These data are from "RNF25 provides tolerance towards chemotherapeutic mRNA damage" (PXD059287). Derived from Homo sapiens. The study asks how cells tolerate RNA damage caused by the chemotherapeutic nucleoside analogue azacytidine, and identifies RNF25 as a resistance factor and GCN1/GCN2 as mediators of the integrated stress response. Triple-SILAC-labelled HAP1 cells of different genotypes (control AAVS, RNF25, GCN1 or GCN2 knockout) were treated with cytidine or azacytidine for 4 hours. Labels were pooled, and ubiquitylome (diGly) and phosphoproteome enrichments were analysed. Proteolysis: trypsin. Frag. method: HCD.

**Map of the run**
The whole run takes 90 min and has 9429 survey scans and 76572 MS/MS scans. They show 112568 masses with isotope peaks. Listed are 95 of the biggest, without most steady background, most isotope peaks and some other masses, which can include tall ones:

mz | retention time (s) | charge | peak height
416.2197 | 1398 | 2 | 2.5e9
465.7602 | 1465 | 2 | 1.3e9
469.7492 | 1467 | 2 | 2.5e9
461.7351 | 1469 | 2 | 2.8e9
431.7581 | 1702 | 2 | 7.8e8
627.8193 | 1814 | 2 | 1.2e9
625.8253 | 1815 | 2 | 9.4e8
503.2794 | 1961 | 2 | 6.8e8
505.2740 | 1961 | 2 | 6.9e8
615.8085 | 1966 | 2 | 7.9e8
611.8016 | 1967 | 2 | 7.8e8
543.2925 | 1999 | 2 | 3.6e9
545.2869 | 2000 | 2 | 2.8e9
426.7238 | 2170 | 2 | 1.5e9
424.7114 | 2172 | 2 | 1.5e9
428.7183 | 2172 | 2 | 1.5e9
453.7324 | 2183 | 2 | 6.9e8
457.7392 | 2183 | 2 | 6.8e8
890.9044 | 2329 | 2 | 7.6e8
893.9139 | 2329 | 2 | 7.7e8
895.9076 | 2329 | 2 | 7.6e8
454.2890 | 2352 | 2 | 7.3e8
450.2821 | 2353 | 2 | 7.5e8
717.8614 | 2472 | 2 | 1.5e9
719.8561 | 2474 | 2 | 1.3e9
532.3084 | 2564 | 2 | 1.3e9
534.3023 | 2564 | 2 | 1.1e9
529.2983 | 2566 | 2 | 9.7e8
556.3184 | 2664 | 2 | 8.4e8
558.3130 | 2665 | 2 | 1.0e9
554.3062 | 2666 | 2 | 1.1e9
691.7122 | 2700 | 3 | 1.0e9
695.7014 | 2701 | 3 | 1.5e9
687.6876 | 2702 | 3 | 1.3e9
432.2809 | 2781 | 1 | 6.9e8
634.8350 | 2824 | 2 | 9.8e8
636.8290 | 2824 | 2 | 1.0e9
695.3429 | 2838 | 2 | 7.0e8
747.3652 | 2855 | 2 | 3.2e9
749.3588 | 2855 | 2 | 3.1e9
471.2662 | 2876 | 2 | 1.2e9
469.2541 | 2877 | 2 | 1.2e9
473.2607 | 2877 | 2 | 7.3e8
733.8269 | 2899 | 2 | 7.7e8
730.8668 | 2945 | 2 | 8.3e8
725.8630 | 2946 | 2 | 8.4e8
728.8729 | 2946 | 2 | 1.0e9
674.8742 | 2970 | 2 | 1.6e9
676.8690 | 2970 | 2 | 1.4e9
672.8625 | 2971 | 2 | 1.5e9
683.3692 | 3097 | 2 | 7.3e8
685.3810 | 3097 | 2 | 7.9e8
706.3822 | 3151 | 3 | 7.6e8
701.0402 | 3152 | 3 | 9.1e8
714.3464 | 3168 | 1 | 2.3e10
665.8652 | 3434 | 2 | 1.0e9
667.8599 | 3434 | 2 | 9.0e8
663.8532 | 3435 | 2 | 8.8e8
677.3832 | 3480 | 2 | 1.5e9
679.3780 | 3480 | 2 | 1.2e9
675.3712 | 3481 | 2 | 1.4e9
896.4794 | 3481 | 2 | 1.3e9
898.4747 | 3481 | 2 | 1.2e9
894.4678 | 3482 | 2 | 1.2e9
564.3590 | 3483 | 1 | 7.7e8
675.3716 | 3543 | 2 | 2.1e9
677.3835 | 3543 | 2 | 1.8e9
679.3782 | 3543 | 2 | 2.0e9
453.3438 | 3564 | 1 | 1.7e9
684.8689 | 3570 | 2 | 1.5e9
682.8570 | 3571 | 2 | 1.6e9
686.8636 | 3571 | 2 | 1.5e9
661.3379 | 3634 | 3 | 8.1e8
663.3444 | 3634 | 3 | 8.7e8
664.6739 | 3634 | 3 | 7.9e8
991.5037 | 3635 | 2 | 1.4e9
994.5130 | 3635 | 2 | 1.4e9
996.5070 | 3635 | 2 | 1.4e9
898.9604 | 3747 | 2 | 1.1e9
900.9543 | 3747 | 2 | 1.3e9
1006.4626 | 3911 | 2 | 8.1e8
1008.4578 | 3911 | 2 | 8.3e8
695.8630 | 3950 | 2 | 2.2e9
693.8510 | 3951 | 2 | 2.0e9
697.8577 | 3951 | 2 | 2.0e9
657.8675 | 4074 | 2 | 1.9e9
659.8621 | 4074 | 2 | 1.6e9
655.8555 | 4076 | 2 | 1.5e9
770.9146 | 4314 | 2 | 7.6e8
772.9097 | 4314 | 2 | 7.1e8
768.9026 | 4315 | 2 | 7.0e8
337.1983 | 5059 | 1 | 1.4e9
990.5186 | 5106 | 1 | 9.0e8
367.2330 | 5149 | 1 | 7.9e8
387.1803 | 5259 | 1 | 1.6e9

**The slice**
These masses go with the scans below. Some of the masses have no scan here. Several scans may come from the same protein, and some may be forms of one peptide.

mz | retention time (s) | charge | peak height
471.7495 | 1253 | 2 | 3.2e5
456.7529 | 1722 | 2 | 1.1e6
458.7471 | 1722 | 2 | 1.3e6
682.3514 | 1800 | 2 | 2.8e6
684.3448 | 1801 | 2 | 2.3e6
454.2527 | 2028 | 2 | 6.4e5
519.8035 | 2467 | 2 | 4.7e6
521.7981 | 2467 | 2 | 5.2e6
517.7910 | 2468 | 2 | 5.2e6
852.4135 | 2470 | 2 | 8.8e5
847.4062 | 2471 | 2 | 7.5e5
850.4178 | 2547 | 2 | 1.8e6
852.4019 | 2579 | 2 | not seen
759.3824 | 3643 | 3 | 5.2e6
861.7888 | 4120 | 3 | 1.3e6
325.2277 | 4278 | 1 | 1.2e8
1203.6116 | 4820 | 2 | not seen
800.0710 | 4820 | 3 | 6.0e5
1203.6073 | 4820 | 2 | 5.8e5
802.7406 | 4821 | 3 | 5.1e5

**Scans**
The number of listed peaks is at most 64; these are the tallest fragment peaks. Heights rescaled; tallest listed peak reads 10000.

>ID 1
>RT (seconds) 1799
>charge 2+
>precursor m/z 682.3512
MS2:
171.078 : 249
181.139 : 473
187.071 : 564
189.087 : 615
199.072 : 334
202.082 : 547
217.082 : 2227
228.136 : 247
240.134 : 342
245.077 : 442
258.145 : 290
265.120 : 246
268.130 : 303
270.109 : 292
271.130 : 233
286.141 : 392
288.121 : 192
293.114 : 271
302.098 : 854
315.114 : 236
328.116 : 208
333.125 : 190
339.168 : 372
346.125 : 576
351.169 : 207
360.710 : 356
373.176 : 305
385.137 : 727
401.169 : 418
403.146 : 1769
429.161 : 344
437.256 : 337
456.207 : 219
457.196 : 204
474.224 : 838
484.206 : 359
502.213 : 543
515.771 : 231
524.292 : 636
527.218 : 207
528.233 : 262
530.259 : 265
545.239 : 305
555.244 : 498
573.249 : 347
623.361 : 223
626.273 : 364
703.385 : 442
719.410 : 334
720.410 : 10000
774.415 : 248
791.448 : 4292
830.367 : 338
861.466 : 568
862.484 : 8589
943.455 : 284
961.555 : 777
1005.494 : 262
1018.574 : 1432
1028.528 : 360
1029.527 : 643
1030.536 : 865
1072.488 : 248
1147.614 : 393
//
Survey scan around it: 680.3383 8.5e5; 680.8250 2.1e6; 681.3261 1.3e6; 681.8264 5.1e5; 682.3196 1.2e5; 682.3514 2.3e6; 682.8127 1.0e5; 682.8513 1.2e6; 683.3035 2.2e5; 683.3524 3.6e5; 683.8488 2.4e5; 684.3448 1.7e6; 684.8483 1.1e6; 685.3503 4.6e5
Top hit: TDEGVAAPVSGGAAR(+6)
Reliability: 99%
Protein: Bridge-like lipid transfer protein family member 3A (BLTP3A, Q6BDS2)
Peak assignments: y8 at 720.410, y10 at 862.484, y9 at 791.448, b2 at 217.082, b4 at 403.146, y12 at 1018.574, internal DEG at 302.098, y11 at 961.555, b4-H2O at 385.137, y6 at 524.292, a2 at 189.087, b3 at 346.125, internal EG at 187.071, internal SGG at 202.082, b5 at 502.213, b6-H2O at 555.244, y1 at 181.139, y8-NH3 at 703.385, internal DE at 245.077, internal DEGV at 401.169, y13 at 1147.614, internal EGV at 286.141, b7-H2O at 626.273, b5-H2O at 484.206, y8²⁺ at 360.710, b6 at 573.249, internal AAP at 240.134, y5 at 437.256, b2-H2O at 199.072, internal EGV-H2O at 268.130, y9-NH3 at 774.415, internal GVA at 228.136, y7 at 623.361, b3-H2O at 328.116

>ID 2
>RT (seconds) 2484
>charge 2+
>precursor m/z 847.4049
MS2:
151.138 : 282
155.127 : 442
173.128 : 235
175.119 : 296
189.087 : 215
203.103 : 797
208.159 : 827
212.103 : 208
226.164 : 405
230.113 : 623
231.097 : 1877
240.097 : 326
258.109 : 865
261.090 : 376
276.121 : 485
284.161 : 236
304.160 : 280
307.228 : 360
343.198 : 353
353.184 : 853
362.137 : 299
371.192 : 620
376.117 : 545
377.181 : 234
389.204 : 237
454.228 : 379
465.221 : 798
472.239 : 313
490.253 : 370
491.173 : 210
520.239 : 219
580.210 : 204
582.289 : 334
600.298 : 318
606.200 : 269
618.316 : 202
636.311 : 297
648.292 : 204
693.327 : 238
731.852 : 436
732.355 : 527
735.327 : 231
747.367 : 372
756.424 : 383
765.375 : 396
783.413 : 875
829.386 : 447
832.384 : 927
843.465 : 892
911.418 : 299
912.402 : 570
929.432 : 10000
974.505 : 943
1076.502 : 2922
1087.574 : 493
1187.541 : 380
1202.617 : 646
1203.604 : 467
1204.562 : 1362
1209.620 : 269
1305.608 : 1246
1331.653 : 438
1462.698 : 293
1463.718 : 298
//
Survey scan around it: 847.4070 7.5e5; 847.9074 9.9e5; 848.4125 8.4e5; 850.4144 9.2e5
Top hit: TSSLTQFPPSQSEER
Reliability: 99%
Protein: Ran-binding protein 3 (RANBP3, Q9H6Z4)
Peak assignments: y8 at 929.432, y9 at 1076.502, y10 at 1204.562, y11 at 1305.608, y7 at 832.384, b3-H2O at 258.109, y8²⁺ at 465.221, internal TQ at 230.113, b4-H2O at 371.192, y8-NH3 at 912.402, b3 at 276.121, b7 at 765.375, y10-NH3 at 1187.541, b7-H2O at 747.367, b5 at 490.253, internal LTQ at 343.198, b6-H2O at 600.298, b5-H2O at 472.239, y8-H2O at 911.418, y1 at 175.119, y2 at 304.160, b4 at 389.204, internal TQF at 377.181, y6 at 735.327, y4 at 520.239, b2 at 189.087, internal TQ-H2O at 212.103, y5 at 648.292, b6 at 618.316

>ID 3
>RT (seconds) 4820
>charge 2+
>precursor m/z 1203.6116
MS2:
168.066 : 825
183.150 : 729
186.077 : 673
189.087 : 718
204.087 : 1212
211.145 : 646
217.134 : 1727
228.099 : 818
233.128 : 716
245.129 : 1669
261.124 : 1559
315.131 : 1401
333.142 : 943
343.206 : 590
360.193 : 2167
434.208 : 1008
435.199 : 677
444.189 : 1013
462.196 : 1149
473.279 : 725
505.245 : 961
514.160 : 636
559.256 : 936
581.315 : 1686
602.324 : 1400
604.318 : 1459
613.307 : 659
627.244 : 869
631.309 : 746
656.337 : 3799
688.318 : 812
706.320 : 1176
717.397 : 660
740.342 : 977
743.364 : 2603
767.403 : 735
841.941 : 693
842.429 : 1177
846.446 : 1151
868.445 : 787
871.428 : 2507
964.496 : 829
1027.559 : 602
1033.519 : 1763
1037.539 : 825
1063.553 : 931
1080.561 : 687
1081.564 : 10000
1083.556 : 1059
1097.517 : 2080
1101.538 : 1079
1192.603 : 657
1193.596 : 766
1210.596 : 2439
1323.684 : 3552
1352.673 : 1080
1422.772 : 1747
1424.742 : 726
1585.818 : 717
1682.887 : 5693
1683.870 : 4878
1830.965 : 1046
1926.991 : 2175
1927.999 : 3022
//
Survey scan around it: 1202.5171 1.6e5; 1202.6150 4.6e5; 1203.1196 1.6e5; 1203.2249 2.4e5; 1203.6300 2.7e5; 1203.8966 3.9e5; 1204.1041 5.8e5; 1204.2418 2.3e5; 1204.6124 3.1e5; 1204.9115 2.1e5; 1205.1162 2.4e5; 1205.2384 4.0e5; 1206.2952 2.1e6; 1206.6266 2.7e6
Top hit: STGSFPFPYVLEPLGASPSETSK(+8)
Reliability: 90%
Protein: Sal-like protein 2 (SALL2, Q9Y467)
Peak assignments: y11 at 1081.564, y16 at 1682.887, y6 at 656.337, y13 at 1323.684, y18 iso1 at 1927.999, y7 at 743.364, y9 at 871.428, y12 at 1210.596, y18 at 1926.991, internal PYV at 360.193, y14 at 1422.772, internal FP-CO at 217.134, internal FP at 245.129, internal PY at 261.124, internal PFPYV at 604.318, b4-H2O at 315.131, internal PYVLE at 602.324, b7-H2O at 706.320, b5-H2O at 462.196, internal PFPY at 505.245, b4 at 333.142, b6-H2O at 559.256, y11-H2O at 1063.553, y19²⁺ at 1037.539, b3-H2O at 228.099, y12-NH3 at 1193.596, internal PL-CO at 183.150, internal PYVL at 473.279, b2 at 189.087, y15 at 1585.818, internal PY-CO at 233.128, y16²⁺ at 841.941, internal PFPYVL at 717.397, y12-H2O at 1192.603, internal PL at 211.145, y3 at 343.206

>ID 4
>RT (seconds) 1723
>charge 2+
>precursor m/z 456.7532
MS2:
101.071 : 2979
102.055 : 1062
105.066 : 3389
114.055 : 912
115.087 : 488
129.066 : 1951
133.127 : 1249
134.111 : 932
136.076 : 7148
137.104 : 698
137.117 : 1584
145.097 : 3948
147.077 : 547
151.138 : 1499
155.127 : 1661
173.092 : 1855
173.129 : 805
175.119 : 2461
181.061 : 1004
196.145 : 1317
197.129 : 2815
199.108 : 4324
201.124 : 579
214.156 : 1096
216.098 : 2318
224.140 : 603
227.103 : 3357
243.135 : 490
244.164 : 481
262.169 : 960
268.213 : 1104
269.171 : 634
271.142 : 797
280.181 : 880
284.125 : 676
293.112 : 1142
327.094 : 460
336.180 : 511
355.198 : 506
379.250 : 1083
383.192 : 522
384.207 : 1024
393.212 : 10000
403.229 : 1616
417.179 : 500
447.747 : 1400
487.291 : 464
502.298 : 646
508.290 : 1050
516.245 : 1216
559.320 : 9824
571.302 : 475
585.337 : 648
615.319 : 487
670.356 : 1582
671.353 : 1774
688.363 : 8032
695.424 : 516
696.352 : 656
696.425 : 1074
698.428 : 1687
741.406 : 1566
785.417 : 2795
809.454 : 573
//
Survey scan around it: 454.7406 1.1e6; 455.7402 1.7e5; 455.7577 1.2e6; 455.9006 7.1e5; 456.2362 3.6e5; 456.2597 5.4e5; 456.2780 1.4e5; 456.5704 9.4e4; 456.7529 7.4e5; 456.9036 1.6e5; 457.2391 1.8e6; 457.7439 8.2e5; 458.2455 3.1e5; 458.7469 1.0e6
Top hit: QIYEVEK(+4)
Reliability: 90%
Protein: Large ribosomal subunit protein uL1m (MRPL1, Q9BYD6)
Peak assignments: imm. Y at 136.076, a1 at 101.071, y5 at 671.353, y1 at 151.138, p-H2O²⁺ at 447.747, y1-H2O at 133.127, b4-H2O at 516.245, a2 at 214.156, y3 at 379.250, imm. E at 102.055, y4 at 508.290, y6-NH3²⁺ at 384.207, y2-H2O at 262.169, y1-NH3 at 134.111, y2 at 280.181, b2-H2O at 224.140, y5²⁺ at 336.180, b5-H2O at 615.319

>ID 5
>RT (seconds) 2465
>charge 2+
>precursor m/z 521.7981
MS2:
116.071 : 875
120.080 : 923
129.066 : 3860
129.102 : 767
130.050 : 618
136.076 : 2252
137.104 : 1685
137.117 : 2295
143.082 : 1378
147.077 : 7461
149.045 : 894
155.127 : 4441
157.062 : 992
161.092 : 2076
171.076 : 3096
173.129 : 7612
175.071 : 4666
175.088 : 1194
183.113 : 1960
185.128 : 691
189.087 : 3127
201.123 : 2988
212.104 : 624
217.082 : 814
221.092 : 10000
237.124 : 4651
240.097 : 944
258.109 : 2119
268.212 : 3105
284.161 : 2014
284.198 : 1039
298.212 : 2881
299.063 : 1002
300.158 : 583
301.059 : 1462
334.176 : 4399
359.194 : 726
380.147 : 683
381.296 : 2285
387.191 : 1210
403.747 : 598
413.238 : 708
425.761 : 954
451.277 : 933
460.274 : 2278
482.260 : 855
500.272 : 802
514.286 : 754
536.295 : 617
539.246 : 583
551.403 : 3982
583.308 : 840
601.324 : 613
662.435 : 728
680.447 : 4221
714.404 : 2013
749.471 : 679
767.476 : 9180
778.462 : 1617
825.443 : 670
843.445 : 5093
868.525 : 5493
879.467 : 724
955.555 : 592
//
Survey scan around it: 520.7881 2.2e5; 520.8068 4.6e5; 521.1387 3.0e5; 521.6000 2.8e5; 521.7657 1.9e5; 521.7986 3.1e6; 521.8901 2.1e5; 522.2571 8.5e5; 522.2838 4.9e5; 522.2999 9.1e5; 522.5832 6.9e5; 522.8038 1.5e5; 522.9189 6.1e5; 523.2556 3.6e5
Top hit: SSTSEGLLLK(+8)
Reliability: 99%
Protein: Large ribosomal subunit protein uL1m (MRPL1, Q9BYD6)
Peak assignments: y7 at 767.476, a2 at 147.077, y8 at 868.525, b2 at 175.071, y1 at 155.127, y6 at 680.447, y5 at 551.403, y2 at 268.212, y1-H2O at 137.117, y3 at 381.296, b3-H2O at 258.109, internal SEGL at 387.191, internal GLL at 284.198, b2-H2O at 157.062, y8-H2O²⁺ at 425.761, y6-H2O at 662.435, internal EGLL at 413.238, y7-H2O at 749.471, y9 at 955.555, internal EGL at 300.158

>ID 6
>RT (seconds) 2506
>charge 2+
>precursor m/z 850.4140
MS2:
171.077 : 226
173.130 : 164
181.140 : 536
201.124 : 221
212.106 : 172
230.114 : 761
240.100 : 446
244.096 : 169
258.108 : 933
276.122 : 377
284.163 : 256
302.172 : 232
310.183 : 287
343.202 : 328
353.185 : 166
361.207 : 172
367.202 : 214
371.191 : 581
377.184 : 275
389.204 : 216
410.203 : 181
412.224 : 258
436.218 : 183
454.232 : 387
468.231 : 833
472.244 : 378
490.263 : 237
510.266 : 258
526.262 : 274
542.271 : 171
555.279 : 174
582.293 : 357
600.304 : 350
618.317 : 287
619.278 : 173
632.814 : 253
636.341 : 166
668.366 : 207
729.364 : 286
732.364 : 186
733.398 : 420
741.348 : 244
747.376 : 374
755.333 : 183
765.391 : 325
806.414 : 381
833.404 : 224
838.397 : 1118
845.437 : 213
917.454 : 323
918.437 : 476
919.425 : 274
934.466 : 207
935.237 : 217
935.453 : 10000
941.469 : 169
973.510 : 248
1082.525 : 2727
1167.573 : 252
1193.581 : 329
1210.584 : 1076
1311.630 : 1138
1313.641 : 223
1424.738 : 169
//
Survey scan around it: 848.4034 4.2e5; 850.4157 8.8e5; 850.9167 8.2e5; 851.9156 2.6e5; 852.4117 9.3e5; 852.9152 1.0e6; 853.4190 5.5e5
Compared with scan 2, this peptide measures about 6.02 Da heavier. The peaks in common include that scan's b3, b4, b6 and b7. Shifted by that mass: scan 2's y1 to 181.140, y2 to 310.183, y4 to 526.262, y6 to 741.348, y7 to 838.397.
Top hit: TSSLTQFPPSQSEER(+6)
Reliability: 99%
Protein: Ran-binding protein 3 (RANBP3, Q9H6Z4)
Peak assignments: y8 at 935.453, y9 at 1082.525, y11 at 1311.630, y7 at 838.397, y10 at 1210.584, b3-H2O at 258.108, y8²⁺ at 468.231, internal TQ at 230.114, b4-H2O at 371.191, y1 at 181.140, y8-NH3 at 918.437, b5-H2O at 472.244, b3 at 276.122, b7-H2O at 747.376, b6-H2O at 600.304, internal LTQ at 343.202, b7 at 765.391, y8-H2O at 917.454, b6 at 618.317, y2 at 310.183, internal TQF at 377.184, y4 at 526.262, internal SLT-H2O at 284.163, y6 at 741.348, internal SLT at 302.172, b2-H2O at 171.077, internal SL at 201.124, b4 at 389.204, internal PPSQ at 410.203, internal TQ-H2O at 212.106, a4 at 361.207, b9-H2O at 941.469, y12 at 1424.738, internal SL-CO at 173.130

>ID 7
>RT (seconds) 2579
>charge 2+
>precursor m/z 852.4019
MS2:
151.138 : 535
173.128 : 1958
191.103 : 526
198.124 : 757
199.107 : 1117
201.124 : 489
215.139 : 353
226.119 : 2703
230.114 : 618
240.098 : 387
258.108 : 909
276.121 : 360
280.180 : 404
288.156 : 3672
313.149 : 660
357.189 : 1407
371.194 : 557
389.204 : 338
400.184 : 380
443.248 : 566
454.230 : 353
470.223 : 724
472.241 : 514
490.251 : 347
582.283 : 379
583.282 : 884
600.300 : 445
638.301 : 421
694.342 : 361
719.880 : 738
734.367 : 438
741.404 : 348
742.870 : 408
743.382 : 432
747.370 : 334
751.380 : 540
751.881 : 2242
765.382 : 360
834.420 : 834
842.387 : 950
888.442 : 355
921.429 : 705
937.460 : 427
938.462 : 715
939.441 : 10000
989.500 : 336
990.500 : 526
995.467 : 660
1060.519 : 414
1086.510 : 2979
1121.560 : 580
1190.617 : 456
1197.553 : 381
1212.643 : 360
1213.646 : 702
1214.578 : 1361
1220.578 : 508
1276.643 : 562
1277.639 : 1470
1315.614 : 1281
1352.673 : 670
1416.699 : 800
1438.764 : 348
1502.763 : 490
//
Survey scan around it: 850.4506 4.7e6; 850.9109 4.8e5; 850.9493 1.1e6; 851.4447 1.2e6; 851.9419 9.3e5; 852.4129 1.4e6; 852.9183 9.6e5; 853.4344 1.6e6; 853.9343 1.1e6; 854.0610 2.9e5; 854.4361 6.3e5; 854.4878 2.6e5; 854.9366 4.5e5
Against scan 2, this peptide measures about 9.99 Da heavier. The peaks in common include scan 2's b3, b4, b5 and b7. Moved by the same mass, divided by the ion's charge: that scan's y7 to 842.387, y8 to 939.441, y8²⁺ to 470.223, y9 to 1086.510, y10 to 1214.578.
Top hit: TSSLTQFPPSQSEER(+10)
Reliability: 90%
Protein: Ran-binding protein 3 (RANBP3, Q9H6Z4)
Peak assignments: y8 at 939.441, internal SSL at 288.156, y9 at 1086.510, y10 at 1214.578, y11 at 1315.614, y7 at 842.387, b3-H2O at 258.108, y8²⁺ at 470.223, y8-H2O at 921.429, internal PSQ at 313.149, b4-H2O at 371.194, b5-H2O at 472.241, b6-H2O at 600.300, y10-NH3 at 1197.553, internal PSQS at 400.184, b3 at 276.121, b7 at 765.382, b5 at 490.251, b4 at 389.204, b7-H2O at 747.370

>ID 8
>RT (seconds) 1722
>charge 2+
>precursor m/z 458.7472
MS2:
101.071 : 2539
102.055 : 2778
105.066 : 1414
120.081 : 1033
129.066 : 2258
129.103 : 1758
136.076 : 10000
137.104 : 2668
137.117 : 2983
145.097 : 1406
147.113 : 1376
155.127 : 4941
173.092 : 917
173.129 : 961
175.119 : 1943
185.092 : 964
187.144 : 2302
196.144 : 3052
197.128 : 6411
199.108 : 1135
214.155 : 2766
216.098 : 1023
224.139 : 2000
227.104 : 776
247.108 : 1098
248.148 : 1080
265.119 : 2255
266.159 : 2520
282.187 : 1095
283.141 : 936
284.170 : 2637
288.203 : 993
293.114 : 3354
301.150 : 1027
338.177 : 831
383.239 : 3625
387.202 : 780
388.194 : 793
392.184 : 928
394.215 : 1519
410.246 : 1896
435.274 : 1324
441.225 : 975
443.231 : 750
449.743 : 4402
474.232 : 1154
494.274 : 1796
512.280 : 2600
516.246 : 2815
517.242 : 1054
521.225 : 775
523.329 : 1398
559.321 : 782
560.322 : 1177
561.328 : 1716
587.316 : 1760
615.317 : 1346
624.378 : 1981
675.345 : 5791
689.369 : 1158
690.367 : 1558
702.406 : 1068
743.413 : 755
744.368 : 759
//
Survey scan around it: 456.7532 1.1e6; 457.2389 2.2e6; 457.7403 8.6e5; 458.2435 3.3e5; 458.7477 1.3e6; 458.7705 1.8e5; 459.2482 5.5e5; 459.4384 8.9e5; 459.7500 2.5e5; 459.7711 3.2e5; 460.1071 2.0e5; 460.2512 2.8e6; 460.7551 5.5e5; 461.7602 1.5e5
Relative to scan 4, the neutral mass is about 3.99 Da heavier. Moved by the same mass: that scan's y1 to 155.127, y2 to 284.170, y3 to 383.239, y4 to 512.280, y5 to 675.345.
Top hit: QIYEVEK(+8)
Reliability: 99%
Protein: Large ribosomal subunit protein uL1m (MRPL1, Q9BYD6)
Peak assignments: imm. Y at 136.076, y5 at 675.345, y1 at 155.127, p-H2O²⁺ at 449.743, y3 at 383.239, internal YE at 293.114, y1-H2O at 137.117, b4-H2O at 516.246, imm. E at 102.055, a2 at 214.155, y2 at 284.170, y4 at 512.280, a1 at 101.071, y2-H2O at 266.159, internal YE-CO at 265.119, b2-H2O at 224.139, y4-H2O at 494.274, b5-H2O at 615.317, internal YEV at 392.184, y5²⁺ at 338.177, b3-H2O at 387.202, internal YEVE at 521.225

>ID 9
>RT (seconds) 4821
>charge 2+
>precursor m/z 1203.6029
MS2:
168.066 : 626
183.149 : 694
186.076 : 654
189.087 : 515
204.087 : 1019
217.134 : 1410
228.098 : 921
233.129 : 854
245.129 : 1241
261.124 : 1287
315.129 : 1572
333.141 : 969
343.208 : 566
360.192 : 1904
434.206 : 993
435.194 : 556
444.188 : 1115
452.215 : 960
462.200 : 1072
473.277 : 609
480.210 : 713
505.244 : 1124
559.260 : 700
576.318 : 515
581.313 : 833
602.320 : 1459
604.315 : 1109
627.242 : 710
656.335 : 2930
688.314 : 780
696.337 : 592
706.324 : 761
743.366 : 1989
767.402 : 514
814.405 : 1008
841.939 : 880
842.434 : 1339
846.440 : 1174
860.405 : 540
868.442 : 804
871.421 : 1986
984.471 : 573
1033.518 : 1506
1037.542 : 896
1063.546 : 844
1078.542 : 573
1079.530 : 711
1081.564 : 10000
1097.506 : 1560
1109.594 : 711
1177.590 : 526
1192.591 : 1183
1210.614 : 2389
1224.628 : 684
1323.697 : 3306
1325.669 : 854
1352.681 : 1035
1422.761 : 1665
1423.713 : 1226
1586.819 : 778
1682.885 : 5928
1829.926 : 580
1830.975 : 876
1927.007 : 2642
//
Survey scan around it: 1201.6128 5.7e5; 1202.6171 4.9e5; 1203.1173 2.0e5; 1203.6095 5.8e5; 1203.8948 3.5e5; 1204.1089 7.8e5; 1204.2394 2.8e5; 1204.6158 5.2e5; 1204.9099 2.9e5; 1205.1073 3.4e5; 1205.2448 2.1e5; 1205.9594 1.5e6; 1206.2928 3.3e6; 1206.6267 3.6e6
Same precursor as scan 3 and at about the same time. The peaks in common include that scan's y11, y12, y13, y14, y16, y16²⁺, y18 and y19²⁺.
Top hit: STGSFPFPYVLEPLGASPSETSK(+8)
Reliability: 99%
Protein: Sal-like protein 2 (SALL2, Q9Y467)
Peak assignments: y11 at 1081.564, y16 at 1682.885, y13 at 1323.697, y6 at 656.335, y18 at 1927.007, y12 at 1210.614, y7 at 743.366, y9 at 871.421, internal PYV at 360.192, y14 at 1422.761, b4-H2O at 315.129, internal PYVLE at 602.320, internal FP-CO at 217.134, y16²⁺ iso1 at 842.434, internal PY at 261.124, internal FP at 245.129, y12-H2O at 1192.591, internal PFPY at 505.244, internal PFPYV at 604.315, b5-H2O at 462.200, y8 at 814.405, b4 at 333.141, a5 at 452.215, b3-H2O at 228.098, y19²⁺ at 1037.542, y16²⁺ at 841.939, internal PY-CO at 233.129, y11-H2O at 1063.546, b7-H2O at 706.324, b5 at 480.210, b6-H2O at 559.260, internal PYVL at 473.277, y17 at 1829.926, y3 at 343.208, b2 at 189.087

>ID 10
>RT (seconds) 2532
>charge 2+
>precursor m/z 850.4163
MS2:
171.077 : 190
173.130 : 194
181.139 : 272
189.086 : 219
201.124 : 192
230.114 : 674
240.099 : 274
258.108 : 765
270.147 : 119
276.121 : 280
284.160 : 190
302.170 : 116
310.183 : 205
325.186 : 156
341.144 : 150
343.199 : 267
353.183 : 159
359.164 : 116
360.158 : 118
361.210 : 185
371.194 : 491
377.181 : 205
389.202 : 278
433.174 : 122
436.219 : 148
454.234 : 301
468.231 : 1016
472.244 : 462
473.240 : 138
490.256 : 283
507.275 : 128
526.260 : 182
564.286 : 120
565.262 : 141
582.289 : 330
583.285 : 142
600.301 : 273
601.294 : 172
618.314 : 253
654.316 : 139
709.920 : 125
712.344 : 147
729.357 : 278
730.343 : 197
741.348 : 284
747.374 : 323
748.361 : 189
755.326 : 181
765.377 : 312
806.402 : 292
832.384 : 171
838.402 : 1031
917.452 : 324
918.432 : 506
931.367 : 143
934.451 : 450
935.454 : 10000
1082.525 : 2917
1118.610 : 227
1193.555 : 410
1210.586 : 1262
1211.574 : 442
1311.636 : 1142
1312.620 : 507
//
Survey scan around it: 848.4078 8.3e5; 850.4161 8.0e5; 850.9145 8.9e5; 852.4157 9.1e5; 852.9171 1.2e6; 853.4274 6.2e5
The same precursor as scan 6 and at about the same time. Recurring here: that scan's y4, y6, y7, y8, y8²⁺, y9, y10 and y11.
Top hit: TSSLTQFPPSQSEER(+6)
Reliability: 99%
Protein: Ran-binding protein 3 (RANBP3, Q9H6Z4)
Peak assignments: y8 at 935.454, y9 at 1082.525, y10 at 1210.586, y11 at 1311.636, y7 at 838.402, y8²⁺ at 468.231, b3-H2O at 258.108, internal TQ at 230.114, y8-NH3 at 918.432, b4-H2O at 371.194, b5-H2O at 472.244, y10-NH3 at 1193.555, y8-H2O at 917.452, b7-H2O at 747.374, b7 at 765.377, y6 at 741.348, b5 at 490.256, b3 at 276.121, b4 at 389.202, b6-H2O at 600.301, y1 at 181.139, internal LTQ at 343.199, b6 at 618.314, b2 at 189.086, y2 at 310.183, internal TQF at 377.181, internal SL-CO at 173.130, internal SL at 201.124, b2-H2O at 171.077, internal SLT-H2O at 284.160, b7-NH3 at 748.361, a4 at 361.210, y4 at 526.260, b6-NH3 at 601.294, internal LTQ-H2O at 325.186, y5 at 654.316, internal SLT at 302.170

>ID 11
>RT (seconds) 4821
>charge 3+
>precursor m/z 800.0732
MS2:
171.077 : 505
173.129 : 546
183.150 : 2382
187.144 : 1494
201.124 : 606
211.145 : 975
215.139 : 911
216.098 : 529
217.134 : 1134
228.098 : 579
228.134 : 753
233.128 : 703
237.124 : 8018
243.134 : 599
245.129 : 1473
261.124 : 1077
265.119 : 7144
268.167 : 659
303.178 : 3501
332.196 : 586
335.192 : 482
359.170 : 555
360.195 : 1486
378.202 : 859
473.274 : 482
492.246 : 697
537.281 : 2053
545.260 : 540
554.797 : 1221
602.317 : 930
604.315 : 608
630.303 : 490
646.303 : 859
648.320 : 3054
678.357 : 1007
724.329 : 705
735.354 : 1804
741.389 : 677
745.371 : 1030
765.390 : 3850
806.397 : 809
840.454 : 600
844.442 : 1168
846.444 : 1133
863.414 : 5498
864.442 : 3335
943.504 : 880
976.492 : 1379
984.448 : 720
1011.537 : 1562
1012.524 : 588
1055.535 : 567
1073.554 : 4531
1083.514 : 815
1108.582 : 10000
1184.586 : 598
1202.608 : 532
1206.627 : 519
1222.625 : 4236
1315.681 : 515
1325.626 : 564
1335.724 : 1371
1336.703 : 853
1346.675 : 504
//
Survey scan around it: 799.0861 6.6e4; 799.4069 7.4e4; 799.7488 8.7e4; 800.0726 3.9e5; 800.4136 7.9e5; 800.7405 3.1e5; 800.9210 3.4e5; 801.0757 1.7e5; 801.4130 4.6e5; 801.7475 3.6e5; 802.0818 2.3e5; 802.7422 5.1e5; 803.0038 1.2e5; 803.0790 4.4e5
Against scan 9, this peptide measures about 7.99 Da lighter. Moved by the same mass: that scan's y8 to 806.397, y9 to 863.414, y11 to 1073.554, y12 to 1202.608, y13 to 1315.681.
Top hit: STGSFPFPYVLEPLGASPSETSK
Reliability: 90%
Protein: Sal-like protein 2 (SALL2, Q9Y467)
Peak assignments: y9 at 863.414, y11 at 1073.554, y6 at 648.320, y11²⁺ at 537.281, y7 at 735.354, internal PYV at 360.195, y10 at 976.492, internal PYVLE at 602.317, b10 at 1083.514, y8 at 806.397, b9 at 984.448, b7 at 724.329, internal PLG at 268.167, internal PFPYV at 604.315, y12-H2O at 1184.586, b3-H2O at 228.098, y11-H2O at 1055.535, b12 at 1325.626, y7-H2O²⁺ at 359.170, y12 at 1202.608, internal GAS at 216.098, y13 at 1315.681, b2-H2O at 171.077, y6-H2O at 630.303, internal PYVL at 473.274, y3 at 335.192

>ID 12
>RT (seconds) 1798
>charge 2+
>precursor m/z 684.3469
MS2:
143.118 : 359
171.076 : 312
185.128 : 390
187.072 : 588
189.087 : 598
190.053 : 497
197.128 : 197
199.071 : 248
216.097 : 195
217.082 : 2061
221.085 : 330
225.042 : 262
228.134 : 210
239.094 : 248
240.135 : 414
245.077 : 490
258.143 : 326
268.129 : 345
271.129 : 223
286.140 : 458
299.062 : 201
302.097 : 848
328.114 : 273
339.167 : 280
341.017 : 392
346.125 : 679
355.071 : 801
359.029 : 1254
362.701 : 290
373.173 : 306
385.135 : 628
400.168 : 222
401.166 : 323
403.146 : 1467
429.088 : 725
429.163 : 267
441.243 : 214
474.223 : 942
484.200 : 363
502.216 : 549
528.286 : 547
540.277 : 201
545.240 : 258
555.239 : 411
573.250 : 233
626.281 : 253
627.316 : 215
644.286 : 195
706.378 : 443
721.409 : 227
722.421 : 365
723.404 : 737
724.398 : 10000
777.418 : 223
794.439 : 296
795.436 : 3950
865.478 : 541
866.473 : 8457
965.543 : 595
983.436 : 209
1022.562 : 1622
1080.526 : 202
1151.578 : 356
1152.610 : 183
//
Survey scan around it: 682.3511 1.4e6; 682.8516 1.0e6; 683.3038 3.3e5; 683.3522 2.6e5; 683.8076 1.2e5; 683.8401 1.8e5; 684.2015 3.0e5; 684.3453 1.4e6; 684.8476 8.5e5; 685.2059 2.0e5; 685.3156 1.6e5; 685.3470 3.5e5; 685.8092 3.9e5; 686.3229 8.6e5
Against scan 1, this peptide measures about 3.99 Da heavier. Recurring here: scan 1's b2, b3, b4, b5 and b6. Shifted by that mass, divided by the ion's charge: scan 1's y1 to 185.128, y5 to 441.243, y8 to 724.398, y8²⁺ to 362.701, y9 to 795.436.
Top hit: TDEGVAAPVSGGAAR(+10)
Reliability: 99%
Protein: Bridge-like lipid transfer protein family member 3A (BLTP3A, Q6BDS2)
Peak assignments: y8 at 724.398, y10 at 866.473, y9 at 795.436, b2 at 217.082, y12 at 1022.562, b4 at 403.146, a5 at 474.223, internal DEG at 302.097, b3 at 346.125, b4-H2O at 385.135, a2 at 189.087, y11 at 965.543, internal EG at 187.072, b5 at 502.216, internal DE at 245.077, internal EGV at 286.140, y8-H2O at 706.378, internal AAP at 240.135, b6-H2O at 555.239, y1 at 185.128, b5-H2O at 484.200, internal EGV-H2O at 268.129, internal DEGV at 401.166, y8²⁺ at 362.701, b3-H2O at 328.114, b7-H2O at 626.281, b2-H2O at 199.071, b6 at 573.250, y9-H2O at 777.418, y5 at 441.243, internal GVA at 228.134, internal PV at 197.128, b7 at 644.286

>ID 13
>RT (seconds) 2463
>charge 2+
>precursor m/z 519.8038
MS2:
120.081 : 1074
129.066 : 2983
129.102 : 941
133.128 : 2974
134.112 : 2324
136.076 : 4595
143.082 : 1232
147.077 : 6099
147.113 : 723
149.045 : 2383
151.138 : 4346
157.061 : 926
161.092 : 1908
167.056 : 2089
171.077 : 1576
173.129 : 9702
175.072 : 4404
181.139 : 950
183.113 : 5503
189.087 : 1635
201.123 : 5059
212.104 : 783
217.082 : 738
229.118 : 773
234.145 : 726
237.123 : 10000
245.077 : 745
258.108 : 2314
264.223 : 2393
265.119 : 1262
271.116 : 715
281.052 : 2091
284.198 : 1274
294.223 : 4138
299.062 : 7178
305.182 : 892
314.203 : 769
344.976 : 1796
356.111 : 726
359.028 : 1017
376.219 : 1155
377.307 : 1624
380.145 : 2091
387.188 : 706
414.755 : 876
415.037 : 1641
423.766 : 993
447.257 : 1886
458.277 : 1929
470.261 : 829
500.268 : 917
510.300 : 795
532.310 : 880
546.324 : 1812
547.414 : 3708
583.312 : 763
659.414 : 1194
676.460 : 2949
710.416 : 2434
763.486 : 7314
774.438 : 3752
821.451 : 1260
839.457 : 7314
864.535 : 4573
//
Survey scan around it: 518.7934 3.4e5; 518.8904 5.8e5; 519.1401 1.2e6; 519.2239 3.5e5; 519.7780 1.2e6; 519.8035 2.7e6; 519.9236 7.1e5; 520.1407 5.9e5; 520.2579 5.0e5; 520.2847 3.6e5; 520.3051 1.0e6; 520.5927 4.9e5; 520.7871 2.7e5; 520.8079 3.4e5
Against scan 5, the neutral mass is about 3.99 Da lighter. The peaks in common include that scan's b2. Shifted by that mass: scan 5's y1 to 151.138, y2 to 264.223, y3 to 377.307, y5 to 547.414, y6 to 676.460.
Top hit: SSTSEGLLLK(+4)
Reliability: 99%
Protein: Large ribosomal subunit protein uL1m (MRPL1, Q9BYD6)
Peak assignments: y7 at 763.486, a2 at 147.077, y8 at 864.535, b2 at 175.072, y1 at 151.138, y5 at 547.414, y1-H2O at 133.128, y6 at 676.460, y2 at 264.223, y1-NH3 at 134.112, b3-H2O at 258.108, y3 at 377.307, internal GLL at 284.198, y8-H2O²⁺ at 423.766, b2-H2O at 157.061, internal SEGL at 387.188

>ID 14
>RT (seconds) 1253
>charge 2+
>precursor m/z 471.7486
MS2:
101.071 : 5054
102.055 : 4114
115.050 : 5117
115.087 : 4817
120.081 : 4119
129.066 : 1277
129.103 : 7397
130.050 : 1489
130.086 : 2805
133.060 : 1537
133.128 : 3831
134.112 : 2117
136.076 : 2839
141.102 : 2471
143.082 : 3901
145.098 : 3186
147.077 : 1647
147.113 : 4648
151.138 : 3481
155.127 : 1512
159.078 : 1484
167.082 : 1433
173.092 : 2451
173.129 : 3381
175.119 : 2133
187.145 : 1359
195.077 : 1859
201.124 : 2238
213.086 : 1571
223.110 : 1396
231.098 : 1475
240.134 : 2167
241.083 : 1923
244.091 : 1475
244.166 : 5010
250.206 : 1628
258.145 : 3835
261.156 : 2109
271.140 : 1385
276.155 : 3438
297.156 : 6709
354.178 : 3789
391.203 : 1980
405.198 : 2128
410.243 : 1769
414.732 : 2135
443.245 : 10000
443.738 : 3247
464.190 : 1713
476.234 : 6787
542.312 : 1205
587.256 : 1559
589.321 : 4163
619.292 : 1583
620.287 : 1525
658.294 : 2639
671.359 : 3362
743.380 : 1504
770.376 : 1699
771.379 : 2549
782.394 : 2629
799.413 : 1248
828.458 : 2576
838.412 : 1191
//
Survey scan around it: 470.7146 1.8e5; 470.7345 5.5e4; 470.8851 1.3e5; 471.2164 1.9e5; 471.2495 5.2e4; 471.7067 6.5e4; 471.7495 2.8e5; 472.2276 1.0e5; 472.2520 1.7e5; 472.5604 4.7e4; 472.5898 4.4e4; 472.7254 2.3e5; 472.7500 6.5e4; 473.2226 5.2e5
Top hit: (pyro)-QK(gg)IAEEK
Reliability: 90%
Protein: Prefoldin subunit 1 (PFDN1, O60925)
Peak assignments: y1-H2O at 129.103, y4 at 476.234, imm. Q at 101.071, y1 at 147.113, y5 at 589.321, imm. E at 102.055, y2-H2O at 258.145, b2 at 354.178, y2 at 276.155, y1-NH3 at 130.086, y3 at 405.198

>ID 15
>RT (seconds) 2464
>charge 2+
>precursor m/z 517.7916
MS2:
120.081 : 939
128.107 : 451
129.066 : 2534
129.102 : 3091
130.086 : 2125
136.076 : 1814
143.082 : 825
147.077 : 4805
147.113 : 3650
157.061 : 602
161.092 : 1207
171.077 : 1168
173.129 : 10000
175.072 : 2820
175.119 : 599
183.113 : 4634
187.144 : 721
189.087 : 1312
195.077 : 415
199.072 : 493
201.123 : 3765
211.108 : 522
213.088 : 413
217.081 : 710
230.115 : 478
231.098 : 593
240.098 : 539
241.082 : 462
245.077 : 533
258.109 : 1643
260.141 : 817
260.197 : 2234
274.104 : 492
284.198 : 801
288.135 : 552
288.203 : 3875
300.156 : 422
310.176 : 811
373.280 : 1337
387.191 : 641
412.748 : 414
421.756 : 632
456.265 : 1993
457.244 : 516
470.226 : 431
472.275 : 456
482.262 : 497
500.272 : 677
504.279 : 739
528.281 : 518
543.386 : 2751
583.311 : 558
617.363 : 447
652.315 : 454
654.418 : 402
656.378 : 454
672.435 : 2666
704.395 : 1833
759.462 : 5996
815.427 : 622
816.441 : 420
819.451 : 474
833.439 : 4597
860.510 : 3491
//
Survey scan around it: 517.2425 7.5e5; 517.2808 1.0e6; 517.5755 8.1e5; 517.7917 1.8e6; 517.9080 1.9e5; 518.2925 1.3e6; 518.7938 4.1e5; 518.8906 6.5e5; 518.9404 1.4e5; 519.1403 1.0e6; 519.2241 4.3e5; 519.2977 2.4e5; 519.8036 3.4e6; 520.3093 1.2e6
Relative to scan 13, the neutral mass is about 4.02 Da lighter. Shared peaks include scan 13's b2. Shifted by that mass: scan 13's y1 to 147.113, y2 to 260.197, y3 to 373.280, y5 to 543.386, y6 to 672.435.
Top hit: SSTSEGLLLK
Reliability: 99%
Protein: Large ribosomal subunit protein uL1m (MRPL1, Q9BYD6)
Peak assignments: y7 at 759.462, a2 at 147.077, y1 at 147.113, y8 at 860.510, y1-H2O at 129.102, b2 at 175.072, y5 at 543.386, y6 at 672.435, y2 at 260.197, y1-NH3 at 130.086, b3-H2O at 258.109, y3 at 373.280, internal GLL at 284.198, internal SEGL at 387.191, y8-H2O²⁺ at 421.756, b2-H2O at 157.061, internal SEG at 274.104, internal EGL at 300.156, y6-H2O at 654.418

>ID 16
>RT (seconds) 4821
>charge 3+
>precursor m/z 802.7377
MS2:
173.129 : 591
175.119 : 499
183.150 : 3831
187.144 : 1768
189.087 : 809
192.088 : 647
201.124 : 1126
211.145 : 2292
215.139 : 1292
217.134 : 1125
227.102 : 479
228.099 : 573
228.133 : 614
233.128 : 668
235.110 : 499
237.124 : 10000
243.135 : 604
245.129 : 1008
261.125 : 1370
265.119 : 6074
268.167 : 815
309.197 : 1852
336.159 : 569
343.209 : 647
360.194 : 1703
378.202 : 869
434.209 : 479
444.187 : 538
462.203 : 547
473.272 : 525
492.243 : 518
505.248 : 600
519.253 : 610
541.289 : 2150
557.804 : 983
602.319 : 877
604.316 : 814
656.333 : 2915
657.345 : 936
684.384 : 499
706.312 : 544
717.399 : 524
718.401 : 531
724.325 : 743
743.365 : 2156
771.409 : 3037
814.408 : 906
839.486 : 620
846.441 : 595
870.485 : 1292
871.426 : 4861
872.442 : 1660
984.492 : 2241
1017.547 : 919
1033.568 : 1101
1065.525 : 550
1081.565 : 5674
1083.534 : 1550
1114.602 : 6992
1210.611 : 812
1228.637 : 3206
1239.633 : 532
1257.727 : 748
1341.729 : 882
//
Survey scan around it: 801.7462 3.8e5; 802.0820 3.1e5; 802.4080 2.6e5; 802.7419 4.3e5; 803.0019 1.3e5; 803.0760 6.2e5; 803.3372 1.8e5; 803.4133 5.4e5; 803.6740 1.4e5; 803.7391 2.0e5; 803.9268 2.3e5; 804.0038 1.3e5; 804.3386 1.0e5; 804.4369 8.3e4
The same neutral mass as scan 9, at another charge and at about the same time. The peaks in common include scan 9's b2, y3, y6, y7, y8, y9, y11 and y12.
Top hit: STGSFPFPYVLEPLGASPSETSK(+8)
Reliability: 99%
Protein: Sal-like protein 2 (SALL2, Q9Y467)
Peak assignments: y11 at 1081.565, y9 at 871.426, y6 at 656.333, y10 at 984.492, y7 at 743.365, y11²⁺ at 541.289, internal PYV at 360.194, b10 at 1083.534, y8 at 814.408, internal PYVLE at 602.319, internal PLG at 268.167, internal PFPYV at 604.316, y12 at 1210.611, b2 at 189.087, b7 at 724.325, y3 at 343.209, internal PFPY at 505.248, b3-H2O at 228.099, b10-H2O at 1065.525, b5-H2O at 462.203, b7-H2O at 706.312, internal PFPYVL at 717.399

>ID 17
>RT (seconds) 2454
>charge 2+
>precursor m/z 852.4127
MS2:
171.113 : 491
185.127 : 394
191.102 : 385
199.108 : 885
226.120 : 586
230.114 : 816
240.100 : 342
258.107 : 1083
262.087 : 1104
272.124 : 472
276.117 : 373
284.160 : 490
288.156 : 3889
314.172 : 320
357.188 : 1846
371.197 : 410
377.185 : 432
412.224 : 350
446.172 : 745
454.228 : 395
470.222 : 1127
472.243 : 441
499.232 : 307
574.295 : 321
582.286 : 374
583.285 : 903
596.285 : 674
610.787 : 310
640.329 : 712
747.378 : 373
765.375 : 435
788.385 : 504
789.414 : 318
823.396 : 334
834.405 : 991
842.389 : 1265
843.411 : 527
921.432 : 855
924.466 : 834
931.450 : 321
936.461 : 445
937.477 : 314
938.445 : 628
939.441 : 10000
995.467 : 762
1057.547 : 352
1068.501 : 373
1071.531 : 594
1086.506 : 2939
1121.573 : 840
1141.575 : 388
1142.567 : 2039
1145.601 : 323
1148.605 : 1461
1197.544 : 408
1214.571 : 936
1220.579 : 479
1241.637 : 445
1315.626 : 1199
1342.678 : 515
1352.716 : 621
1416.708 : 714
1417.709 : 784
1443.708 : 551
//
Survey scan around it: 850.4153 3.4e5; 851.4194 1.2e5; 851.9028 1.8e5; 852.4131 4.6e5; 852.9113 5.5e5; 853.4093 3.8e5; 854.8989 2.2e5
The same precursor as scan 7, but 2 min earlier. The peaks in common include scan 7's b3, b7, y7, y8, y8²⁺, y9, y10 and y11.
Top hit: TSSLTQFPPSQSEER(+10)
Reliability: 99%
Protein: Ran-binding protein 3 (RANBP3, Q9H6Z4)
Peak assignments: y8 at 939.441, internal SSL at 288.156, y9 at 1086.506, y7 at 842.389, y11 at 1315.626, y8²⁺ at 470.222, b3-H2O at 258.107, y10 at 1214.571, y8-H2O at 921.432, internal TQ at 230.114, p-H2O²⁺ at 843.411, b5-H2O at 472.243, b7 at 765.375, internal TQF at 377.185, b4-H2O at 371.197, y10-NH3 at 1197.544, y1 at 185.127, b3 at 276.117, b7-H2O at 747.378, y9-H2O at 1068.501, y2 at 314.172

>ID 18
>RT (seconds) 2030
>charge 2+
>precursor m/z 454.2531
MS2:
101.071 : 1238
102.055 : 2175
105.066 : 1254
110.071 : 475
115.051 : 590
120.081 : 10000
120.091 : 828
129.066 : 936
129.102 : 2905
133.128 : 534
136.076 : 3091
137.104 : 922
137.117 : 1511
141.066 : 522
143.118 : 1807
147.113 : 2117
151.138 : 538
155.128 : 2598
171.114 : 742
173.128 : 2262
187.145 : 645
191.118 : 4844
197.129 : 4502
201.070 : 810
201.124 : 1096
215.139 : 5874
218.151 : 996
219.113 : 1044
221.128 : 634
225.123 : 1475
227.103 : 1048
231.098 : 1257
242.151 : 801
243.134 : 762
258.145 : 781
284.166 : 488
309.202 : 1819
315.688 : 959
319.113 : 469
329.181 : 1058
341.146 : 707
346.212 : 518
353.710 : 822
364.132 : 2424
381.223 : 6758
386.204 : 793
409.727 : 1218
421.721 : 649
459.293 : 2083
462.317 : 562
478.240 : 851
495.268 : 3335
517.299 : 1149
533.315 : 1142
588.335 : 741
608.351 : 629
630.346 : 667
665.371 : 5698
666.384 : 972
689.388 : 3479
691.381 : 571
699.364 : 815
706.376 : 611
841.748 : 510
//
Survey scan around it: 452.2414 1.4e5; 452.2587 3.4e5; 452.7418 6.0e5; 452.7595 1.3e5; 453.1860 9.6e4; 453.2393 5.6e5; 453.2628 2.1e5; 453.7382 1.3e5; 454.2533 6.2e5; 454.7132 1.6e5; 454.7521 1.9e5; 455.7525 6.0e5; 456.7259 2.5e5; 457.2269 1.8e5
Top hit: AFTELQAK
Reliability: 90%
Protein: Prefoldin subunit 1 (PFDN1, O60925)
Peak assignments: imm. F at 120.081, a2 at 191.118, y6 at 689.388, y1-H2O at 129.102, imm. E at 102.055, y1 at 147.113, y4 at 459.293, imm. Q at 101.071, y7-H2O²⁺ at 409.727, y2-NH3 at 201.124, y3-NH3 at 329.181, b2 at 219.113, y2 at 218.151, y5 at 588.335, y3 at 346.212

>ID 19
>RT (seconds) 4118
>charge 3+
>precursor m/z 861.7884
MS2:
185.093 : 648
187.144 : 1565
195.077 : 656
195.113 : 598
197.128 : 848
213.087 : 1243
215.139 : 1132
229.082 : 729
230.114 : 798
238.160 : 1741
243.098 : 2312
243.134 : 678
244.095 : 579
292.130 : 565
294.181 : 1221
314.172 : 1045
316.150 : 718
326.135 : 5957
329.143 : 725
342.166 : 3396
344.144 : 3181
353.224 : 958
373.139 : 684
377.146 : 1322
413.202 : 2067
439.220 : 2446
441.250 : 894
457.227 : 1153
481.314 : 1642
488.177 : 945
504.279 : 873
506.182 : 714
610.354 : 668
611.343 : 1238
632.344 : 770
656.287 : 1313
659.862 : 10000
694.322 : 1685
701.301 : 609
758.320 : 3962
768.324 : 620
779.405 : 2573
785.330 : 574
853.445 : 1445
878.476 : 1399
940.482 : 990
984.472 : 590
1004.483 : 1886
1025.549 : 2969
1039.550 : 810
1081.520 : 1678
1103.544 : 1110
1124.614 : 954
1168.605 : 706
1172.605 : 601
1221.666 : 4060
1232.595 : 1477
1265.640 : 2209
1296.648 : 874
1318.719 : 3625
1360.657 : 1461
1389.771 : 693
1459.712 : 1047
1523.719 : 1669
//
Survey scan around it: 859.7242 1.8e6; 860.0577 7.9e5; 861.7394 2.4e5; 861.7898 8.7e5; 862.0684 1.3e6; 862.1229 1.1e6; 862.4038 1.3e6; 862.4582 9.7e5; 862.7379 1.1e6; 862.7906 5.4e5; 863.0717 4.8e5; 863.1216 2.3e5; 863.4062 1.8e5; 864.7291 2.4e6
Top hit: (ac)-ADLANEEKPAIAPPVFVFQK(gg)DK
Reliability: 95%
Protein: Ran-binding protein 3 (RANBP3, Q9H6Z4)
Peak assignments: y10²⁺ at 659.862, y9 at 1221.666, y10 at 1318.719, b3 at 342.166, y7 at 1025.549, y5 at 779.405, b12 at 1265.640, b4 at 413.202, b10 at 1081.520, b16²⁺ at 853.445, y6 at 878.476, b6 at 656.287, internal PPV at 294.181, a3 at 314.172, y8 at 1124.614, internal PPVF at 441.250, y3 at 504.279, internal PV at 197.128, y4 at 632.344, b2 at 229.082, internal NEE at 373.139, internal PP at 195.113, internal NE at 244.095, b7 at 785.330

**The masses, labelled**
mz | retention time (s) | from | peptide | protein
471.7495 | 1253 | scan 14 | (pyro)-QK(gg)IAEEK | PFDN1
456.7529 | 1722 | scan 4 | QIYEVEK(+4) | MRPL1
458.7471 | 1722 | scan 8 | QIYEVEK(+8) | MRPL1
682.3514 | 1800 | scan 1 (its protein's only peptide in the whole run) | TDEGVAAPVSGGAAR(+6) | BLTP3A (rests on one peptide)
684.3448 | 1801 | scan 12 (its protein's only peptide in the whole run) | TDEGVAAPVSGGAAR(+10) | BLTP3A (rests on one peptide)
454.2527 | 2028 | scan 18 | AFTELQAK | PFDN1
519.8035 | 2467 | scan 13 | SSTSEGLLLK(+4) | MRPL1
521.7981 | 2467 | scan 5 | SSTSEGLLLK(+8) | MRPL1
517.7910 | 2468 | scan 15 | SSTSEGLLLK | MRPL1
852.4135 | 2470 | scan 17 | TSSLTQFPPSQSEER(+10) | RANBP3
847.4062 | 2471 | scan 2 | TSSLTQFPPSQSEER | RANBP3
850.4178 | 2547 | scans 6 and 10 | TSSLTQFPPSQSEER(+6) | RANBP3
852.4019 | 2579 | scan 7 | TSSLTQFPPSQSEER(+10) | RANBP3
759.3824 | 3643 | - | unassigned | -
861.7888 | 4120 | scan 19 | (ac)-ADLANEEKPAIAPPVFVFQK(gg)DK | RANBP3
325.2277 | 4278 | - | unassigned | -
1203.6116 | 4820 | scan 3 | STGSFPFPYVLEPLGASPSETSK(+8) | SALL2
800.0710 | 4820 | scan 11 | STGSFPFPYVLEPLGASPSETSK | SALL2
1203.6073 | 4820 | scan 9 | STGSFPFPYVLEPLGASPSETSK(+8) | SALL2
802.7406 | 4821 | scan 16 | STGSFPFPYVLEPLGASPSETSK(+8) | SALL2

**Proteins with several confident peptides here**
- Scans 2, 6, 7, 10, 17 and 19: 2 peptides of Ran-binding protein 3 (RANBP3, Q9H6Z4). These scans cover residues 2-23 and 124-138 of its 567 residues.
- Scans 4, 5, 8, 13 and 15: 2 peptides of Large ribosomal subunit protein uL1m (MRPL1, Q9BYD6). These scans cover residues 95-101 and 297-306 of its 325 residues.
- Scans 14 and 18: 2 peptides of Prefoldin subunit 1 (PFDN1, O60925). These scans cover residues 12-19 and 84-90 of its 122 residues.